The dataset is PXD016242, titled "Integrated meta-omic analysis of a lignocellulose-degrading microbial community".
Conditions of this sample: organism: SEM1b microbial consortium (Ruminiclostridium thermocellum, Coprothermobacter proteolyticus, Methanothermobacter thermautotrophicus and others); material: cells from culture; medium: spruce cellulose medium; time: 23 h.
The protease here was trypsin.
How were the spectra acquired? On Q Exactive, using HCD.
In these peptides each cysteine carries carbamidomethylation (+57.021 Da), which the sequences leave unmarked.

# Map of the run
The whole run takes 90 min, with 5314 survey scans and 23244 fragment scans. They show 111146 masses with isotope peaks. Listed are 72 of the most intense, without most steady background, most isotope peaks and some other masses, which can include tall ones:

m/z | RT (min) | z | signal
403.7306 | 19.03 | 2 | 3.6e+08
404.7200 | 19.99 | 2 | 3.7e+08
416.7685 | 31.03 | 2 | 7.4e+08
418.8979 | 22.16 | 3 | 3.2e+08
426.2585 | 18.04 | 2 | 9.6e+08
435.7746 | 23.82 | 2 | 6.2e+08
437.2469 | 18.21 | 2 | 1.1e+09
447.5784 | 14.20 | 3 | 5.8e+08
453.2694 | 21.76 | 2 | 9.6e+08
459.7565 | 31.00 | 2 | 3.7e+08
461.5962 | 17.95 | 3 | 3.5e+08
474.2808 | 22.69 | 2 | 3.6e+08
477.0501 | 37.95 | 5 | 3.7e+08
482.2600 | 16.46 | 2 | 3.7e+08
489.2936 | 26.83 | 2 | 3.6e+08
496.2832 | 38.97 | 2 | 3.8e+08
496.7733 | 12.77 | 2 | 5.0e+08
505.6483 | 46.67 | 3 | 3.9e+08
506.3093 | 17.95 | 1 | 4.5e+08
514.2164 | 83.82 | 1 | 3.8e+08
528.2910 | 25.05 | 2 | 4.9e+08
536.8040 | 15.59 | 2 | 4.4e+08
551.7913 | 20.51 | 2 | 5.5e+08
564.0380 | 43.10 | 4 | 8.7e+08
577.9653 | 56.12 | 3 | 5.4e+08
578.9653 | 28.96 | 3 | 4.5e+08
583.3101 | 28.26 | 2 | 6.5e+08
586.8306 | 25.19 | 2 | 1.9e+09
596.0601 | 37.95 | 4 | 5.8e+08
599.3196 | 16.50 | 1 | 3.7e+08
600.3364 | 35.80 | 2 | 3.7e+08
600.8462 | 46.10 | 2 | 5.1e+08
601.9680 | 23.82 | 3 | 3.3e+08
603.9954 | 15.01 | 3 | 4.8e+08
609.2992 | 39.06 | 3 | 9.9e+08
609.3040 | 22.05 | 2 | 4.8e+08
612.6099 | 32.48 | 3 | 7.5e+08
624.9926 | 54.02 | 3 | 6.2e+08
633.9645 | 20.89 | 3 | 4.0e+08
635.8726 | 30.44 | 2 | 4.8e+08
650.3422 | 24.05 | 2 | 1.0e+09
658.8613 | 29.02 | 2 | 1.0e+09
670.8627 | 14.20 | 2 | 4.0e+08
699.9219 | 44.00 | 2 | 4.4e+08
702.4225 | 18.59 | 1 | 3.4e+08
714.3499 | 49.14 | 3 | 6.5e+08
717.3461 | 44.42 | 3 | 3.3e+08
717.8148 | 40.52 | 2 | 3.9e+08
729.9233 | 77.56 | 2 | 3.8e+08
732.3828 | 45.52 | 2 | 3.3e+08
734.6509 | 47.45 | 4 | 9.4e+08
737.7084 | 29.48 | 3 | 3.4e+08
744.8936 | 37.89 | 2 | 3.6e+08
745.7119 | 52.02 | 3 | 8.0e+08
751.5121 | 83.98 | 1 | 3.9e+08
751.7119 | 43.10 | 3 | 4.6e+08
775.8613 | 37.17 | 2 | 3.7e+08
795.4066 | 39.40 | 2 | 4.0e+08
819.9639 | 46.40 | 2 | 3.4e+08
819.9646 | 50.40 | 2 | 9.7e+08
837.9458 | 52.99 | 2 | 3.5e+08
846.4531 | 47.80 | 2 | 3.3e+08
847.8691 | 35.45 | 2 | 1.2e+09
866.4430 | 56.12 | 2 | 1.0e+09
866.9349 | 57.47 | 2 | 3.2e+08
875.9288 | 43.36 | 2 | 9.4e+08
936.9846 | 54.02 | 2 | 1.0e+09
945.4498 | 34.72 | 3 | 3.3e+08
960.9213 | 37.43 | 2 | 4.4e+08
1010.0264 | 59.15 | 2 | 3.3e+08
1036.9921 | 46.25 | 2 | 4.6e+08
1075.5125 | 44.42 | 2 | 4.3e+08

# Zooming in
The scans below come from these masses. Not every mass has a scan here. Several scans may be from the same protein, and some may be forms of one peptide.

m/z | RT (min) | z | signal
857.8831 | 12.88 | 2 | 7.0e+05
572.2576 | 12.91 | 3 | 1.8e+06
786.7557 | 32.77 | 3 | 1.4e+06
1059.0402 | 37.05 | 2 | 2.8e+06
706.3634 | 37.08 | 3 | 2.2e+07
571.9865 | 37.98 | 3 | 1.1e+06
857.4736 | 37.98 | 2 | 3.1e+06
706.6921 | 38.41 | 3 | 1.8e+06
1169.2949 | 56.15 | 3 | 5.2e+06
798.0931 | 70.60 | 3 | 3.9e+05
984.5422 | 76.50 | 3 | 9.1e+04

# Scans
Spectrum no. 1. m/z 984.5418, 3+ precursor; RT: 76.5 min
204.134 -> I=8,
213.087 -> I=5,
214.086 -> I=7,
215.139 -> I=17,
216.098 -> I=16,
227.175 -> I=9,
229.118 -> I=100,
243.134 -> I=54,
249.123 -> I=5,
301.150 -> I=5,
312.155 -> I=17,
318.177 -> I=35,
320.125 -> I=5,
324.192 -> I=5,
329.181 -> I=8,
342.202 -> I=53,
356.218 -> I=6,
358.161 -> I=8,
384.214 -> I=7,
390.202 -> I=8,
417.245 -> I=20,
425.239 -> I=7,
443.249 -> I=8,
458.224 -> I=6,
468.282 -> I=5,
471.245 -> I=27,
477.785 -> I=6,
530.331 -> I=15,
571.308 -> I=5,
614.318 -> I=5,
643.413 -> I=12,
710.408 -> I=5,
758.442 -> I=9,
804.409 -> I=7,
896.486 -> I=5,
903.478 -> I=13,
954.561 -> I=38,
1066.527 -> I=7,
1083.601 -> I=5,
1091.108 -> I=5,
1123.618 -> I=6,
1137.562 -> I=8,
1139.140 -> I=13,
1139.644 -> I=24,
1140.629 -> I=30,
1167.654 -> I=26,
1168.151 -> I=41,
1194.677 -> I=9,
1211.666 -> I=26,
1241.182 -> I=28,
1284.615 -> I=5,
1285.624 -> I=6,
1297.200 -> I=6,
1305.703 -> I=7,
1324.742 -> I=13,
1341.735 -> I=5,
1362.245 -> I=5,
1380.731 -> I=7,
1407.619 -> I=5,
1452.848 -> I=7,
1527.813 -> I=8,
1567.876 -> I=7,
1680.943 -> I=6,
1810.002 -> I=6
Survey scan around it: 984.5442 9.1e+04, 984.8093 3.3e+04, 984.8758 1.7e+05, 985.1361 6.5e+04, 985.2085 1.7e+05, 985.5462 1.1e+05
Best hit: DILEFGPGSIIELDKLAGEPVDILVNGK
Match probability: 99%
From: CheC, inhibitor of MCP methylation / FliN fusion protein (Cthe_0478, A3DCN7, Acetivibrio thermocellus)
Ion assignments:
y2: 204.134
internal-LE-CO: 215.139
internal-IL: 227.175
b2: 229.118
internal-LE: 243.134
y3-NH3: 301.150
internal-PVD: 312.155
y3: 318.177
b3-H2O: 324.192
b3: 342.202
internal-ILE: 356.218
internal-ELD: 358.161
internal-LEF: 390.202
y4: 417.245
internal-PVDI: 425.239
a4: 443.249
internal-PGSII: 468.282
b4: 471.245
y9^2: 477.785
y5: 530.331
y6: 643.413
y7: 758.442
y9: 954.561
y10: 1083.601
y22^2: 1139.140
y22^2 iso1: 1139.644
y11: 1140.629
y23^2: 1167.654
y23^2 iso1: 1168.151
y12: 1211.666
y24^2: 1241.182
y25-NH3^2: 1297.200
y25^2: 1305.703
y13: 1324.742
y26^2: 1362.245
y14: 1452.848
y15: 1567.876
y16: 1680.943
y17: 1810.002

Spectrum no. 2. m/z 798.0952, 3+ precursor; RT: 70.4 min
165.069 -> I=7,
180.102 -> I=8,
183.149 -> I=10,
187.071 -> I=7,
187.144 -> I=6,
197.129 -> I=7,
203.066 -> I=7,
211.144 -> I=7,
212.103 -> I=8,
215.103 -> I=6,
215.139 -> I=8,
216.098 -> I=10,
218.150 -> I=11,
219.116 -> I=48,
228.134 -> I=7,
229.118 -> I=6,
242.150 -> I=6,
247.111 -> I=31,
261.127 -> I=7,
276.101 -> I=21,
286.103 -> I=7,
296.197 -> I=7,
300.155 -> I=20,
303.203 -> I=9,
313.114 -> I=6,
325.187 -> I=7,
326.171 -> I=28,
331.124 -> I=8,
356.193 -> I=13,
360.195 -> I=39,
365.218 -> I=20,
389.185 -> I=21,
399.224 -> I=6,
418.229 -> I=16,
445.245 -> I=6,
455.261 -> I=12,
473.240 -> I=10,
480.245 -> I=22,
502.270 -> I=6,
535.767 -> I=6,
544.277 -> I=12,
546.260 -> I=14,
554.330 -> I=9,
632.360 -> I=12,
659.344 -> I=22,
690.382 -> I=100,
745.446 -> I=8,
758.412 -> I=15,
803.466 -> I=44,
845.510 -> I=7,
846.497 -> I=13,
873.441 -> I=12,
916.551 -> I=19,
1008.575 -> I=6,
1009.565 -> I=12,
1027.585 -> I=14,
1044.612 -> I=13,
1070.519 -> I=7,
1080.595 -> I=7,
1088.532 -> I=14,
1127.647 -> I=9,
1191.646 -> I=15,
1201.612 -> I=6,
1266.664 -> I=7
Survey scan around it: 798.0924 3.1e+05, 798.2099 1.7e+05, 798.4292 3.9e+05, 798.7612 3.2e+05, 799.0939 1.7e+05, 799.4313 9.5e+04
Best hit: M[Oxidation]VIGELIDSQ[Deamidated]IMQLLPIDFAK via the M+1 peak
Match probability: 45%
Next best: M[Oxidation]VIGELIDSQIMQLLPIDFAK via the M+2 peak (prob. 45%)
The extra dalton could be deamidation or an isotope peak.
From: CheC, inhibitor of MCP methylation / FliN fusion protein (Cthe_0478, A3DCN7, Acetivibrio thermocellus)
Ion assignments for the first candidate:
internal-LP-CO: 183.149
internal-GE: 187.071
internal-DS: 203.066
internal-LP: 211.144
y2: 218.150
a2: 219.116
internal-ID: 229.118
internal-QL: 242.150
b2: 247.111
b3-CH4SO: 296.197
internal-IGE: 300.155
internal-PID: 326.171
b3: 360.195
y3: 365.218
internal-VIGE: 399.224
internal-PIDF: 473.240
y4: 480.245
internal-PIDFA: 544.277
b5: 546.260
b6: 659.344
y6: 690.382
y7: 803.466
y8: 916.551
y9-NH3: 1027.585
y9: 1044.612

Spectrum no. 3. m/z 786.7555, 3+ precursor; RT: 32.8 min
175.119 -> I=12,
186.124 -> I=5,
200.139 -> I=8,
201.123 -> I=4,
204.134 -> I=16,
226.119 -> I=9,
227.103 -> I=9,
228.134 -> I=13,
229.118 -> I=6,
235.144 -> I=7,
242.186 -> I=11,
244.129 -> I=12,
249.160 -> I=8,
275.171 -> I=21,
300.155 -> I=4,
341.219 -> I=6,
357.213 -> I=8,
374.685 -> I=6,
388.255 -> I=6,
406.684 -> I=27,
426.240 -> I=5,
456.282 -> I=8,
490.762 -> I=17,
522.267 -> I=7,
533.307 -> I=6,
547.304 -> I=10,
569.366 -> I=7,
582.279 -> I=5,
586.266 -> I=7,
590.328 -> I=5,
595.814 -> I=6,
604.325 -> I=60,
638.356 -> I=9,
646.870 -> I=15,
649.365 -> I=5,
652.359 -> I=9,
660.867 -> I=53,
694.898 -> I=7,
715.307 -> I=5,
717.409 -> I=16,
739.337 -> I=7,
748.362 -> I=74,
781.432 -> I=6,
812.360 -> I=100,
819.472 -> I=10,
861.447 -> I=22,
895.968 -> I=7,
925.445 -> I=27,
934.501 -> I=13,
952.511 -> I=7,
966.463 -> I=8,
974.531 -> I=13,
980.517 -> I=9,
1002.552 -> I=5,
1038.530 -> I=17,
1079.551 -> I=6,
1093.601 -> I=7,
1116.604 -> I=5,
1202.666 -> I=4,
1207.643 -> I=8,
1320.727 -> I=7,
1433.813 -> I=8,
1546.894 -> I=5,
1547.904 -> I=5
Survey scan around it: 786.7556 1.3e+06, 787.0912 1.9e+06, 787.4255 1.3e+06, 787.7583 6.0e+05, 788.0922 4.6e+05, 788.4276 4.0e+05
Best hit: IKAQTTHAEINLLIPEM[Oxidation]TYR
Match probability: 99%
From: YvlB/LiaX N-terminal domain-containing protein (Cthe_2130, A3DHA6, Acetivibrio thermocellus)
Ion assignments:
y1: 175.119
internal-KA: 200.139
internal-PE: 227.103
internal-IN: 228.134
b2: 242.186
internal-INL: 341.219
y6-CH4SO^2: 374.685
y6^2: 406.684
b8^2: 426.240
b9^2: 490.762
y4-CH4SO: 522.267
b10^2: 547.304
y4: 586.266
b11-NH3^2: 595.814
b11^2: 604.325
b12-NH3^2: 652.359
b12^2: 660.867
y5: 715.307
b13^2: 717.409
y6-CH4SO: 748.362
y6: 812.360
y7-CH4SO: 861.447
y7: 925.445
y8-CH4SO: 974.531
b9: 980.517
y8: 1038.530
b10: 1093.601
b11: 1207.643
b12: 1320.727
b13: 1433.813
b14: 1546.894
b14 iso1: 1547.904

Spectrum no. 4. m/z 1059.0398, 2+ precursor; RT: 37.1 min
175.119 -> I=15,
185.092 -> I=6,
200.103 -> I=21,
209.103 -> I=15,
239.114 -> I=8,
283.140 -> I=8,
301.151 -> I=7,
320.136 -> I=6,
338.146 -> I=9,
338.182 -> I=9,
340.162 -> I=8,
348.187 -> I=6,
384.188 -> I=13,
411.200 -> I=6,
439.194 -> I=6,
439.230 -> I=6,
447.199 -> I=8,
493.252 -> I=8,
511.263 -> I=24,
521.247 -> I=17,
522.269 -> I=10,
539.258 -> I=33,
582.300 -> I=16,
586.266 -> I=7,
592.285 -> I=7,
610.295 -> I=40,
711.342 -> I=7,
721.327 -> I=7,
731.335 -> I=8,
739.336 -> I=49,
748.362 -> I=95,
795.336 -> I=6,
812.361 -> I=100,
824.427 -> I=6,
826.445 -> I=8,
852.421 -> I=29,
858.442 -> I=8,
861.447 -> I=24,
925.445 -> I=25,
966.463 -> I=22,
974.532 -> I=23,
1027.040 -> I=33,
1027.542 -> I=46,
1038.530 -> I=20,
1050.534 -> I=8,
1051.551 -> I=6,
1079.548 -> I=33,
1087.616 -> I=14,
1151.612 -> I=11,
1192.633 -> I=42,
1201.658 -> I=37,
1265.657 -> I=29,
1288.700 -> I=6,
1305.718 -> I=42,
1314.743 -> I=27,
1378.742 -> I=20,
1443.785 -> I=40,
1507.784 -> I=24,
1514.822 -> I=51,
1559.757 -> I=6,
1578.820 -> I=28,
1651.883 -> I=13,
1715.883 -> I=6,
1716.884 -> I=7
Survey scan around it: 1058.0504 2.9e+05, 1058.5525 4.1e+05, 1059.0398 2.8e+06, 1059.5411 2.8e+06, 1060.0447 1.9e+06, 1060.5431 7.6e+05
Relative to scan 3, the neutral mass is about 241.18 Da lighter. Shared peaks include that scan's y1, y4, y6, y7 and y8. Shifted by that mass: that scan's b9 to 739.336 (b7 here), b10 to 852.421 (b8 here), b11 to 966.463 (b9 here), b12 to 1079.548 (b10 here), b13 to 1192.633 (b11 here).
Best hit: AQTTHAEINLLIPEM[Oxidation]TYR
Match probability: 99%
From: YvlB/LiaX N-terminal domain-containing protein (Cthe_2130, A3DHA6, Acetivibrio thermocellus)
Ion assignments:
y1: 175.119
b2: 200.103
internal-HA: 209.103
internal-TH: 239.114
b3-H2O: 283.140
b3: 301.151
internal-HAE-H2O: 320.136
internal-HAE: 338.146
y2: 338.182
internal-TTH: 340.162
b4-H2O: 384.188
internal-TTHA: 411.200
internal-THAE: 439.194
y3: 439.230
a5: 511.263
b5-H2O: 521.247
y4-CH4SO: 522.269
b5: 539.258
a6: 582.300
y4: 586.266
b6-H2O: 592.285
b6: 610.295
a7: 711.342
b7-H2O: 721.327
b7: 739.336
y6-CH4SO: 748.362
y6-NH3: 795.336
y6: 812.361
a8: 824.427
y14-CH4SO^2: 826.445
b8: 852.421
y14^2: 858.442
y7-CH4SO: 861.447
y7: 925.445
b9: 966.463
y8-CH4SO: 974.532
parent-CH4SO^2: 1027.040
parent-CH4SO^2 iso1: 1027.542
y8: 1038.530
parent-NH3^2: 1050.534
a10: 1051.551
b10: 1079.548
y9-CH4SO: 1087.616
y9: 1151.612
b11: 1192.633
y10-CH4SO: 1201.658
y10: 1265.657
b12-NH3: 1288.700
b12: 1305.718
y11-CH4SO: 1314.743
y11: 1378.742
y12-CH4SO: 1443.785
y12: 1507.784
y13-CH4SO: 1514.822
y13: 1578.820
y14-CH4SO: 1651.883
y14: 1715.883
y14 iso1: 1716.884

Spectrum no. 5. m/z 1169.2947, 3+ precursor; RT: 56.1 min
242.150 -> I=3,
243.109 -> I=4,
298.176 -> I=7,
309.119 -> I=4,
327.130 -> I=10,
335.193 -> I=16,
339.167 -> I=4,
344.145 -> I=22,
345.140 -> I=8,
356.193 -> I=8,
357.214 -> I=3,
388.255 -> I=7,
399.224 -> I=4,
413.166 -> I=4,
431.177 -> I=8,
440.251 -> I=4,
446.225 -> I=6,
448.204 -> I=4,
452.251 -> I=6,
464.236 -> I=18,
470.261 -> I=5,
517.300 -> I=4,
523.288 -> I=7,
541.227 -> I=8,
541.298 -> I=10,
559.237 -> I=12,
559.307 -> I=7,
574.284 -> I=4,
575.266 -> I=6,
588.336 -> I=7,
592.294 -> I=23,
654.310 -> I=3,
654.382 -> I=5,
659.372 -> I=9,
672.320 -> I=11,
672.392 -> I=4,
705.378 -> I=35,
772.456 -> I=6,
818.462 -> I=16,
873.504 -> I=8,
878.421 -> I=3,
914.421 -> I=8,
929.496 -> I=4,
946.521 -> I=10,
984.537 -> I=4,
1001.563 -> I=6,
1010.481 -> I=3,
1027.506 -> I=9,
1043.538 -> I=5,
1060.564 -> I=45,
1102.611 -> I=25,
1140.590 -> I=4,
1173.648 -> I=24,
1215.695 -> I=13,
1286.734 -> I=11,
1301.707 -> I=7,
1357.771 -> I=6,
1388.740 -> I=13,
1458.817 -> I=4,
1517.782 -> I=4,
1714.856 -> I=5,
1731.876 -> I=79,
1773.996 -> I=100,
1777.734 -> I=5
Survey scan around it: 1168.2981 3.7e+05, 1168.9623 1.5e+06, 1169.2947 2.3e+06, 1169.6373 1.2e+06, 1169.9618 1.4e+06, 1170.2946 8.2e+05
Best hit: unassigned

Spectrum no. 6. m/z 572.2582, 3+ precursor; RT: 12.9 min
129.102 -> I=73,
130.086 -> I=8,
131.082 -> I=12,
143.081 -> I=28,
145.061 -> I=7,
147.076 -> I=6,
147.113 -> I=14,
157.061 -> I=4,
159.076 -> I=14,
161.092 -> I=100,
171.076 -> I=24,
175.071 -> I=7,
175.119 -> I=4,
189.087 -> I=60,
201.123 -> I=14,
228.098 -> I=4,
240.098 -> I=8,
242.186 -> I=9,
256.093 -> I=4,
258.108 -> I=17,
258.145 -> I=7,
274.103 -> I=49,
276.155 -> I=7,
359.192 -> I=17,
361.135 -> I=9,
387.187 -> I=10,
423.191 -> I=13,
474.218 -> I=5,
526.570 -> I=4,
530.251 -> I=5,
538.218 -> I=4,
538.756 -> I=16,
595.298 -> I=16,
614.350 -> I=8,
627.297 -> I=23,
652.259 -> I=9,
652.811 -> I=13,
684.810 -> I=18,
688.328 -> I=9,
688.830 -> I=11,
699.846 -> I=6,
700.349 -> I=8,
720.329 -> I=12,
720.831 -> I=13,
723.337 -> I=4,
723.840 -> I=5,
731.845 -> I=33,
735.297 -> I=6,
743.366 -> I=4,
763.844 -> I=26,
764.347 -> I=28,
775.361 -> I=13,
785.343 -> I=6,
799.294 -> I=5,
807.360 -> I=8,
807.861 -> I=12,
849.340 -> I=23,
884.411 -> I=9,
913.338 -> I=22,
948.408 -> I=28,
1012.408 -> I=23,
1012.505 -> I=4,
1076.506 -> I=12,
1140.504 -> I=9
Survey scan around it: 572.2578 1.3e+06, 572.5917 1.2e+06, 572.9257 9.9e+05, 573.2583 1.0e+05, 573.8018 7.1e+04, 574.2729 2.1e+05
Best hit: TSSADIKVNM[Oxidation]NDM[Oxidation]EK
Match probability: 99%
From: YvlB/LiaX N-terminal domain-containing protein (Cthe_2130, A3DHA6, Acetivibrio thermocellus)
Ion assignments:
y1-H2O: 129.102
y1-NH3: 130.086
internal-SA-CO: 131.082
internal-SS-CO: 147.076
y1: 147.113
internal-SS-H2O: 157.061
internal-SA: 159.076
a2: 161.092
b2-H2O: 171.076
internal-SS: 175.071
b2: 189.087
internal-IK: 242.186
internal-SAD-H2O: 256.093
b3-H2O: 258.108
y2-H2O: 258.145
internal-SAD: 274.103
y2: 276.155
y3-CH4SO: 359.192
internal-SSAD: 361.135
internal-SADI: 387.187
y3: 423.191
y4-CH4SO: 474.218
y4: 538.218
y10-CH4SO^2: 595.298
y10^2: 627.297
y5: 652.259
y11-CH4SO^2: 652.811
y11^2: 684.810
y12-CH4SO^2: 688.328
y12-CH4SO^2 iso1: 688.830
y12^2: 720.329
y12^2 iso1: 720.831
y13-CH4SO^2: 731.845
y6-CH4SO: 735.297
y13^2: 763.844
y13^2 iso1: 764.347
y14-CH4SO^2: 775.361
y6: 799.294
y14^2: 807.360
y14^2 iso1: 807.861
y7-CH4SO: 849.340
y7: 913.338
y8-CH4SO: 948.408
y8: 1012.408
y9-CH4SO: 1076.506
y9: 1140.504

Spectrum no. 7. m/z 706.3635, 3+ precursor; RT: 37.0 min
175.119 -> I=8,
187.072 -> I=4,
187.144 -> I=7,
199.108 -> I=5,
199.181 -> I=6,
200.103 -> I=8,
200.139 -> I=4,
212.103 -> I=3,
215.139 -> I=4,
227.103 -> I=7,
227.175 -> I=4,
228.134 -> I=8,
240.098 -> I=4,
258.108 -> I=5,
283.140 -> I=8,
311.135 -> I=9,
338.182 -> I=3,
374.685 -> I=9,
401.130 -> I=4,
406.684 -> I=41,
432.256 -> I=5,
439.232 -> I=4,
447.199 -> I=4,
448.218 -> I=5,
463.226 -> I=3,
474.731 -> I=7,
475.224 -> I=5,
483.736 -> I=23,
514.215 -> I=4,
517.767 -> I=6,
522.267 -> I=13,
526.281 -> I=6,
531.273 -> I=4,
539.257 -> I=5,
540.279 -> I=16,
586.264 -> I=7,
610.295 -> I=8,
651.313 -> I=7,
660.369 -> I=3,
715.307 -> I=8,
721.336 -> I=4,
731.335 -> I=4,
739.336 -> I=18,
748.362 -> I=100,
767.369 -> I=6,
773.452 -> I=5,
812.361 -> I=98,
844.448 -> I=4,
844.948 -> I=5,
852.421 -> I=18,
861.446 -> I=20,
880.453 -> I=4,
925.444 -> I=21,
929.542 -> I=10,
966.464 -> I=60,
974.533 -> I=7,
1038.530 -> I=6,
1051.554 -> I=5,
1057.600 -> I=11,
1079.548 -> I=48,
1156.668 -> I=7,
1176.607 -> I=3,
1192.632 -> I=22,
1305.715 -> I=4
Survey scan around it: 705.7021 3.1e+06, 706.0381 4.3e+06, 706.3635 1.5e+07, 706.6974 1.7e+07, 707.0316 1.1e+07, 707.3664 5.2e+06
The same neutral mass as scan 4, at another charge and at about the same time. Shared peaks include scan 4's b12, y1, y2, y3, y4, y6, y7 and y8.
Best hit: AQTTHAEINLLIPEM[Oxidation]TYR
Match probability: 99%
From: YvlB/LiaX N-terminal domain-containing protein (Cthe_2130, A3DHA6, Acetivibrio thermocellus)
Ion assignments:
y1: 175.119
internal-PE-CO: 199.108
internal-LL-CO: 199.181
b2: 200.103
internal-IN-CO: 200.139
internal-PE: 227.103
internal-LL: 227.175
internal-IN: 228.134
b3-H2O: 283.140
y2: 338.182
y6-CH4SO^2: 374.685
y6^2: 406.684
y3: 439.232
y7^2: 463.226
b9-H2O^2: 474.731
b9-NH3^2: 475.224
b9^2: 483.736
y4-CH4SO: 522.267
b10-H2O^2: 531.273
b5: 539.257
b10^2: 540.279
y4: 586.264
b6: 610.295
y5-CH4SO: 651.313
y5: 715.307
b7: 739.336
y6-CH4SO: 748.362
y6: 812.361
b8: 852.421
y7-CH4SO: 861.446
y7: 925.444
b9: 966.464
y8-CH4SO: 974.533
y8: 1038.530
a10: 1051.554
b10: 1079.548
b11: 1192.632
b12: 1305.715

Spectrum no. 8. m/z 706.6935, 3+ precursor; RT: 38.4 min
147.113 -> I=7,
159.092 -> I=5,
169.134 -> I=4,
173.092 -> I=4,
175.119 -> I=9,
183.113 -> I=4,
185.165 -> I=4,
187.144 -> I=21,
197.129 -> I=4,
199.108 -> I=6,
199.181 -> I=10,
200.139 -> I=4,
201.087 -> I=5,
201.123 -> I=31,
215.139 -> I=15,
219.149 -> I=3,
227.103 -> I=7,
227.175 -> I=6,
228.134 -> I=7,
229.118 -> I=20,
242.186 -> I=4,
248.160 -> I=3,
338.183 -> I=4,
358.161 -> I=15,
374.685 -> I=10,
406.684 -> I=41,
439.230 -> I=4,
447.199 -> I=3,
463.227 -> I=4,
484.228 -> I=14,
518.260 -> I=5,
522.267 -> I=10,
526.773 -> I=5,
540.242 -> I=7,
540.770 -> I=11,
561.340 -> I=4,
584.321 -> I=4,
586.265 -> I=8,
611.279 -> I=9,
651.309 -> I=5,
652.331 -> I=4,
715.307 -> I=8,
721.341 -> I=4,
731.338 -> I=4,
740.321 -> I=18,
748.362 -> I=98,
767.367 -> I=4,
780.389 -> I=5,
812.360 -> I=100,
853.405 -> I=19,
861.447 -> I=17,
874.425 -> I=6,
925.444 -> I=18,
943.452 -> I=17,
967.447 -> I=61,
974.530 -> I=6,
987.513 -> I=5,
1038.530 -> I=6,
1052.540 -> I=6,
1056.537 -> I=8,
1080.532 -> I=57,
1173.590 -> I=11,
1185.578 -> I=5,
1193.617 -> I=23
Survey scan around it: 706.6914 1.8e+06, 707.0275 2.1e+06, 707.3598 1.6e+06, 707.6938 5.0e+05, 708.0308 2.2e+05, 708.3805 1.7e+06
Against scan 7, this peptide measures about 0.99 Da heavier. Recurring here: scan 7's y3, y4, y5, y6, y6^2, y7, y7^2 and y8. Shifted by that mass: scan 7's b2 to 201.087, b5 to 540.242, b6 to 611.279, b7 to 740.321, b8 to 853.405.
Best hit: AQ[Deamidated]TTHAEINLLIPEM[Oxidation]TYR
Match probability: 98%
From: YvlB/LiaX N-terminal domain-containing protein (Cthe_2130, A3DHA6, Acetivibrio thermocellus)
Ion assignments:
a2: 173.092
y1: 175.119
internal-PE-CO: 199.108
internal-LL-CO: 199.181
internal-IN-CO: 200.139
b2: 201.087
internal-PE: 227.103
internal-LL: 227.175
internal-IN: 228.134
y2: 338.183
y5^2: 358.161
y6-CH4SO^2: 374.685
y6^2: 406.684
y3: 439.230
y7^2: 463.227
b9^2: 484.228
y4-CH4SO: 522.267
b5: 540.242
b10^2: 540.770
y4: 586.265
b6: 611.279
y5-CH4SO: 651.309
y5: 715.307
b7: 740.321
y6-CH4SO: 748.362
y6: 812.360
b8: 853.405
y7-CH4SO: 861.447
y7: 925.444
b9: 967.447
y8-CH4SO: 974.530
y8: 1038.530
a10: 1052.540
b10: 1080.532
b11: 1193.617

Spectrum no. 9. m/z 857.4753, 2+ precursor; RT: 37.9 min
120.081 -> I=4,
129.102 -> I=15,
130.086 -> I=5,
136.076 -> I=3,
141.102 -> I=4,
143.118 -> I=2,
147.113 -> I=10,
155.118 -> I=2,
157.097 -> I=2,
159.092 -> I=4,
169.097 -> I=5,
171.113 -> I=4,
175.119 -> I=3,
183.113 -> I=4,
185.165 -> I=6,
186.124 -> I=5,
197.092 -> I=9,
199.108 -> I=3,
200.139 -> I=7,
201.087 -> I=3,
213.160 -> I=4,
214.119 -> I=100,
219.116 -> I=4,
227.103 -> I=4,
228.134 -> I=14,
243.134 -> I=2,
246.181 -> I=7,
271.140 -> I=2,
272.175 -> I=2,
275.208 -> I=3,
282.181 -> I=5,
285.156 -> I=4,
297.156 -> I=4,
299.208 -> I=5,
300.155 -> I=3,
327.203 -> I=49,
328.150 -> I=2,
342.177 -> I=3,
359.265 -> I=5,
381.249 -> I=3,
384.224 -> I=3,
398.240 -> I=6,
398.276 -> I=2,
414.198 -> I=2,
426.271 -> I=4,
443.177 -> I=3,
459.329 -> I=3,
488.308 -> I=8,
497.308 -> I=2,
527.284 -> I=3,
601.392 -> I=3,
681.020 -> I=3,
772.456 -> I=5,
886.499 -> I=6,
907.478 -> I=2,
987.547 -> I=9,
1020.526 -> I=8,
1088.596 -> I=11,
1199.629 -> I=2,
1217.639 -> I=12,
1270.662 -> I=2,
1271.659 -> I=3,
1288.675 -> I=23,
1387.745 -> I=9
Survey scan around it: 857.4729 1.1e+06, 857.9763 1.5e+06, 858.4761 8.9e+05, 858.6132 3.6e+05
Best hit: VNIVAETTNGNIEIVK
Match probability: 99%
From: YvlB/LiaX N-terminal domain-containing protein (Cthe_2130, A3DHA6, Acetivibrio thermocellus)
Ion assignments:
y1-H2O: 129.102
y1-NH3: 130.086
internal-VA-CO: 143.118
y1: 147.113
internal-VA: 171.113
internal-IV-CO: 185.165
a2: 186.124
b2-NH3: 197.092
internal-NI-CO: 200.139
internal-AE: 201.087
internal-IV: 213.160
b2: 214.119
internal-NI: 228.134
internal-IE: 243.134
y2: 246.181
internal-GNI: 285.156
a3: 299.208
internal-VAE: 300.155
b3: 327.203
y3: 359.265
internal-NIVA: 398.240
a4: 398.276
internal-GNIE: 414.198
b4: 426.271
y4: 488.308
b5: 497.308
y5: 601.392
y7: 772.456
y8: 886.499
y9: 987.547
y10: 1088.596
y11-H2O: 1199.629
y11: 1217.639
y12-H2O: 1270.662
y12-NH3: 1271.659
y12: 1288.675
y13: 1387.745

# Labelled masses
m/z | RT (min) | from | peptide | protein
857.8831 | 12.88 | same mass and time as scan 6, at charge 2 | TSSADIKVNM[Oxidation]NDM[Oxidation]EK | YvlB/LiaX N-terminal domain-containing protein (A3DHA6)
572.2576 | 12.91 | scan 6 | TSSADIKVNM[Oxidation]NDM[Oxidation]EK | YvlB/LiaX N-terminal domain-containing protein (A3DHA6)
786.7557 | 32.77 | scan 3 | IKAQTTHAEINLLIPEM[Oxidation]TYR | YvlB/LiaX N-terminal domain-containing protein (A3DHA6)
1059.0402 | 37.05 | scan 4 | AQTTHAEINLLIPEM[Oxidation]TYR | YvlB/LiaX N-terminal domain-containing protein (A3DHA6)
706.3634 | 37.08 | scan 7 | AQTTHAEINLLIPEM[Oxidation]TYR | YvlB/LiaX N-terminal domain-containing protein (A3DHA6)
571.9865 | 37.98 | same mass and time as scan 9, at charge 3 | VNIVAETTNGNIEIVK | YvlB/LiaX N-terminal domain-containing protein (A3DHA6)
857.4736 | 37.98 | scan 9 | VNIVAETTNGNIEIVK | YvlB/LiaX N-terminal domain-containing protein (A3DHA6)
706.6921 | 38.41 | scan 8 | AQ[Deamidated]TTHAEINLLIPEM[Oxidation]TYR | YvlB/LiaX N-terminal domain-containing protein (A3DHA6)
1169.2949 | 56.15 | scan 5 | unknown | -
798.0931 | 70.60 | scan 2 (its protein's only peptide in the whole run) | M[Oxidation]VIGELIDSQ[Deamidated]IMQLLPIDFAK via the M+1 peak (uncertain) | CheC, inhibitor of MCP methylation / FliN fusion protein (A3DCN7) (rests on one peptide)
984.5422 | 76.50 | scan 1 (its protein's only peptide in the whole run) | DILEFGPGSIIELDKLAGEPVDILVNGK | CheC, inhibitor of MCP methylation / FliN fusion protein (A3DCN7) (rests on one peptide)

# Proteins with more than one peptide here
- Scans 1 and 2: 2 peptides of CheC, inhibitor of MCP methylation / FliN fusion protein (Cthe_0478, A3DCN7, Acetivibrio thermocellus). These scans cover residues 193-213 and 351-378 of its 406 residues.
- Scans 3, 4, 6, 7, 8 and 9: 4 peptides of YvlB/LiaX N-terminal domain-containing protein (Cthe_2130, A3DHA6, Acetivibrio thermocellus). These scans cover residues 352-366, 371-390 and 415-430 of its 430 residues.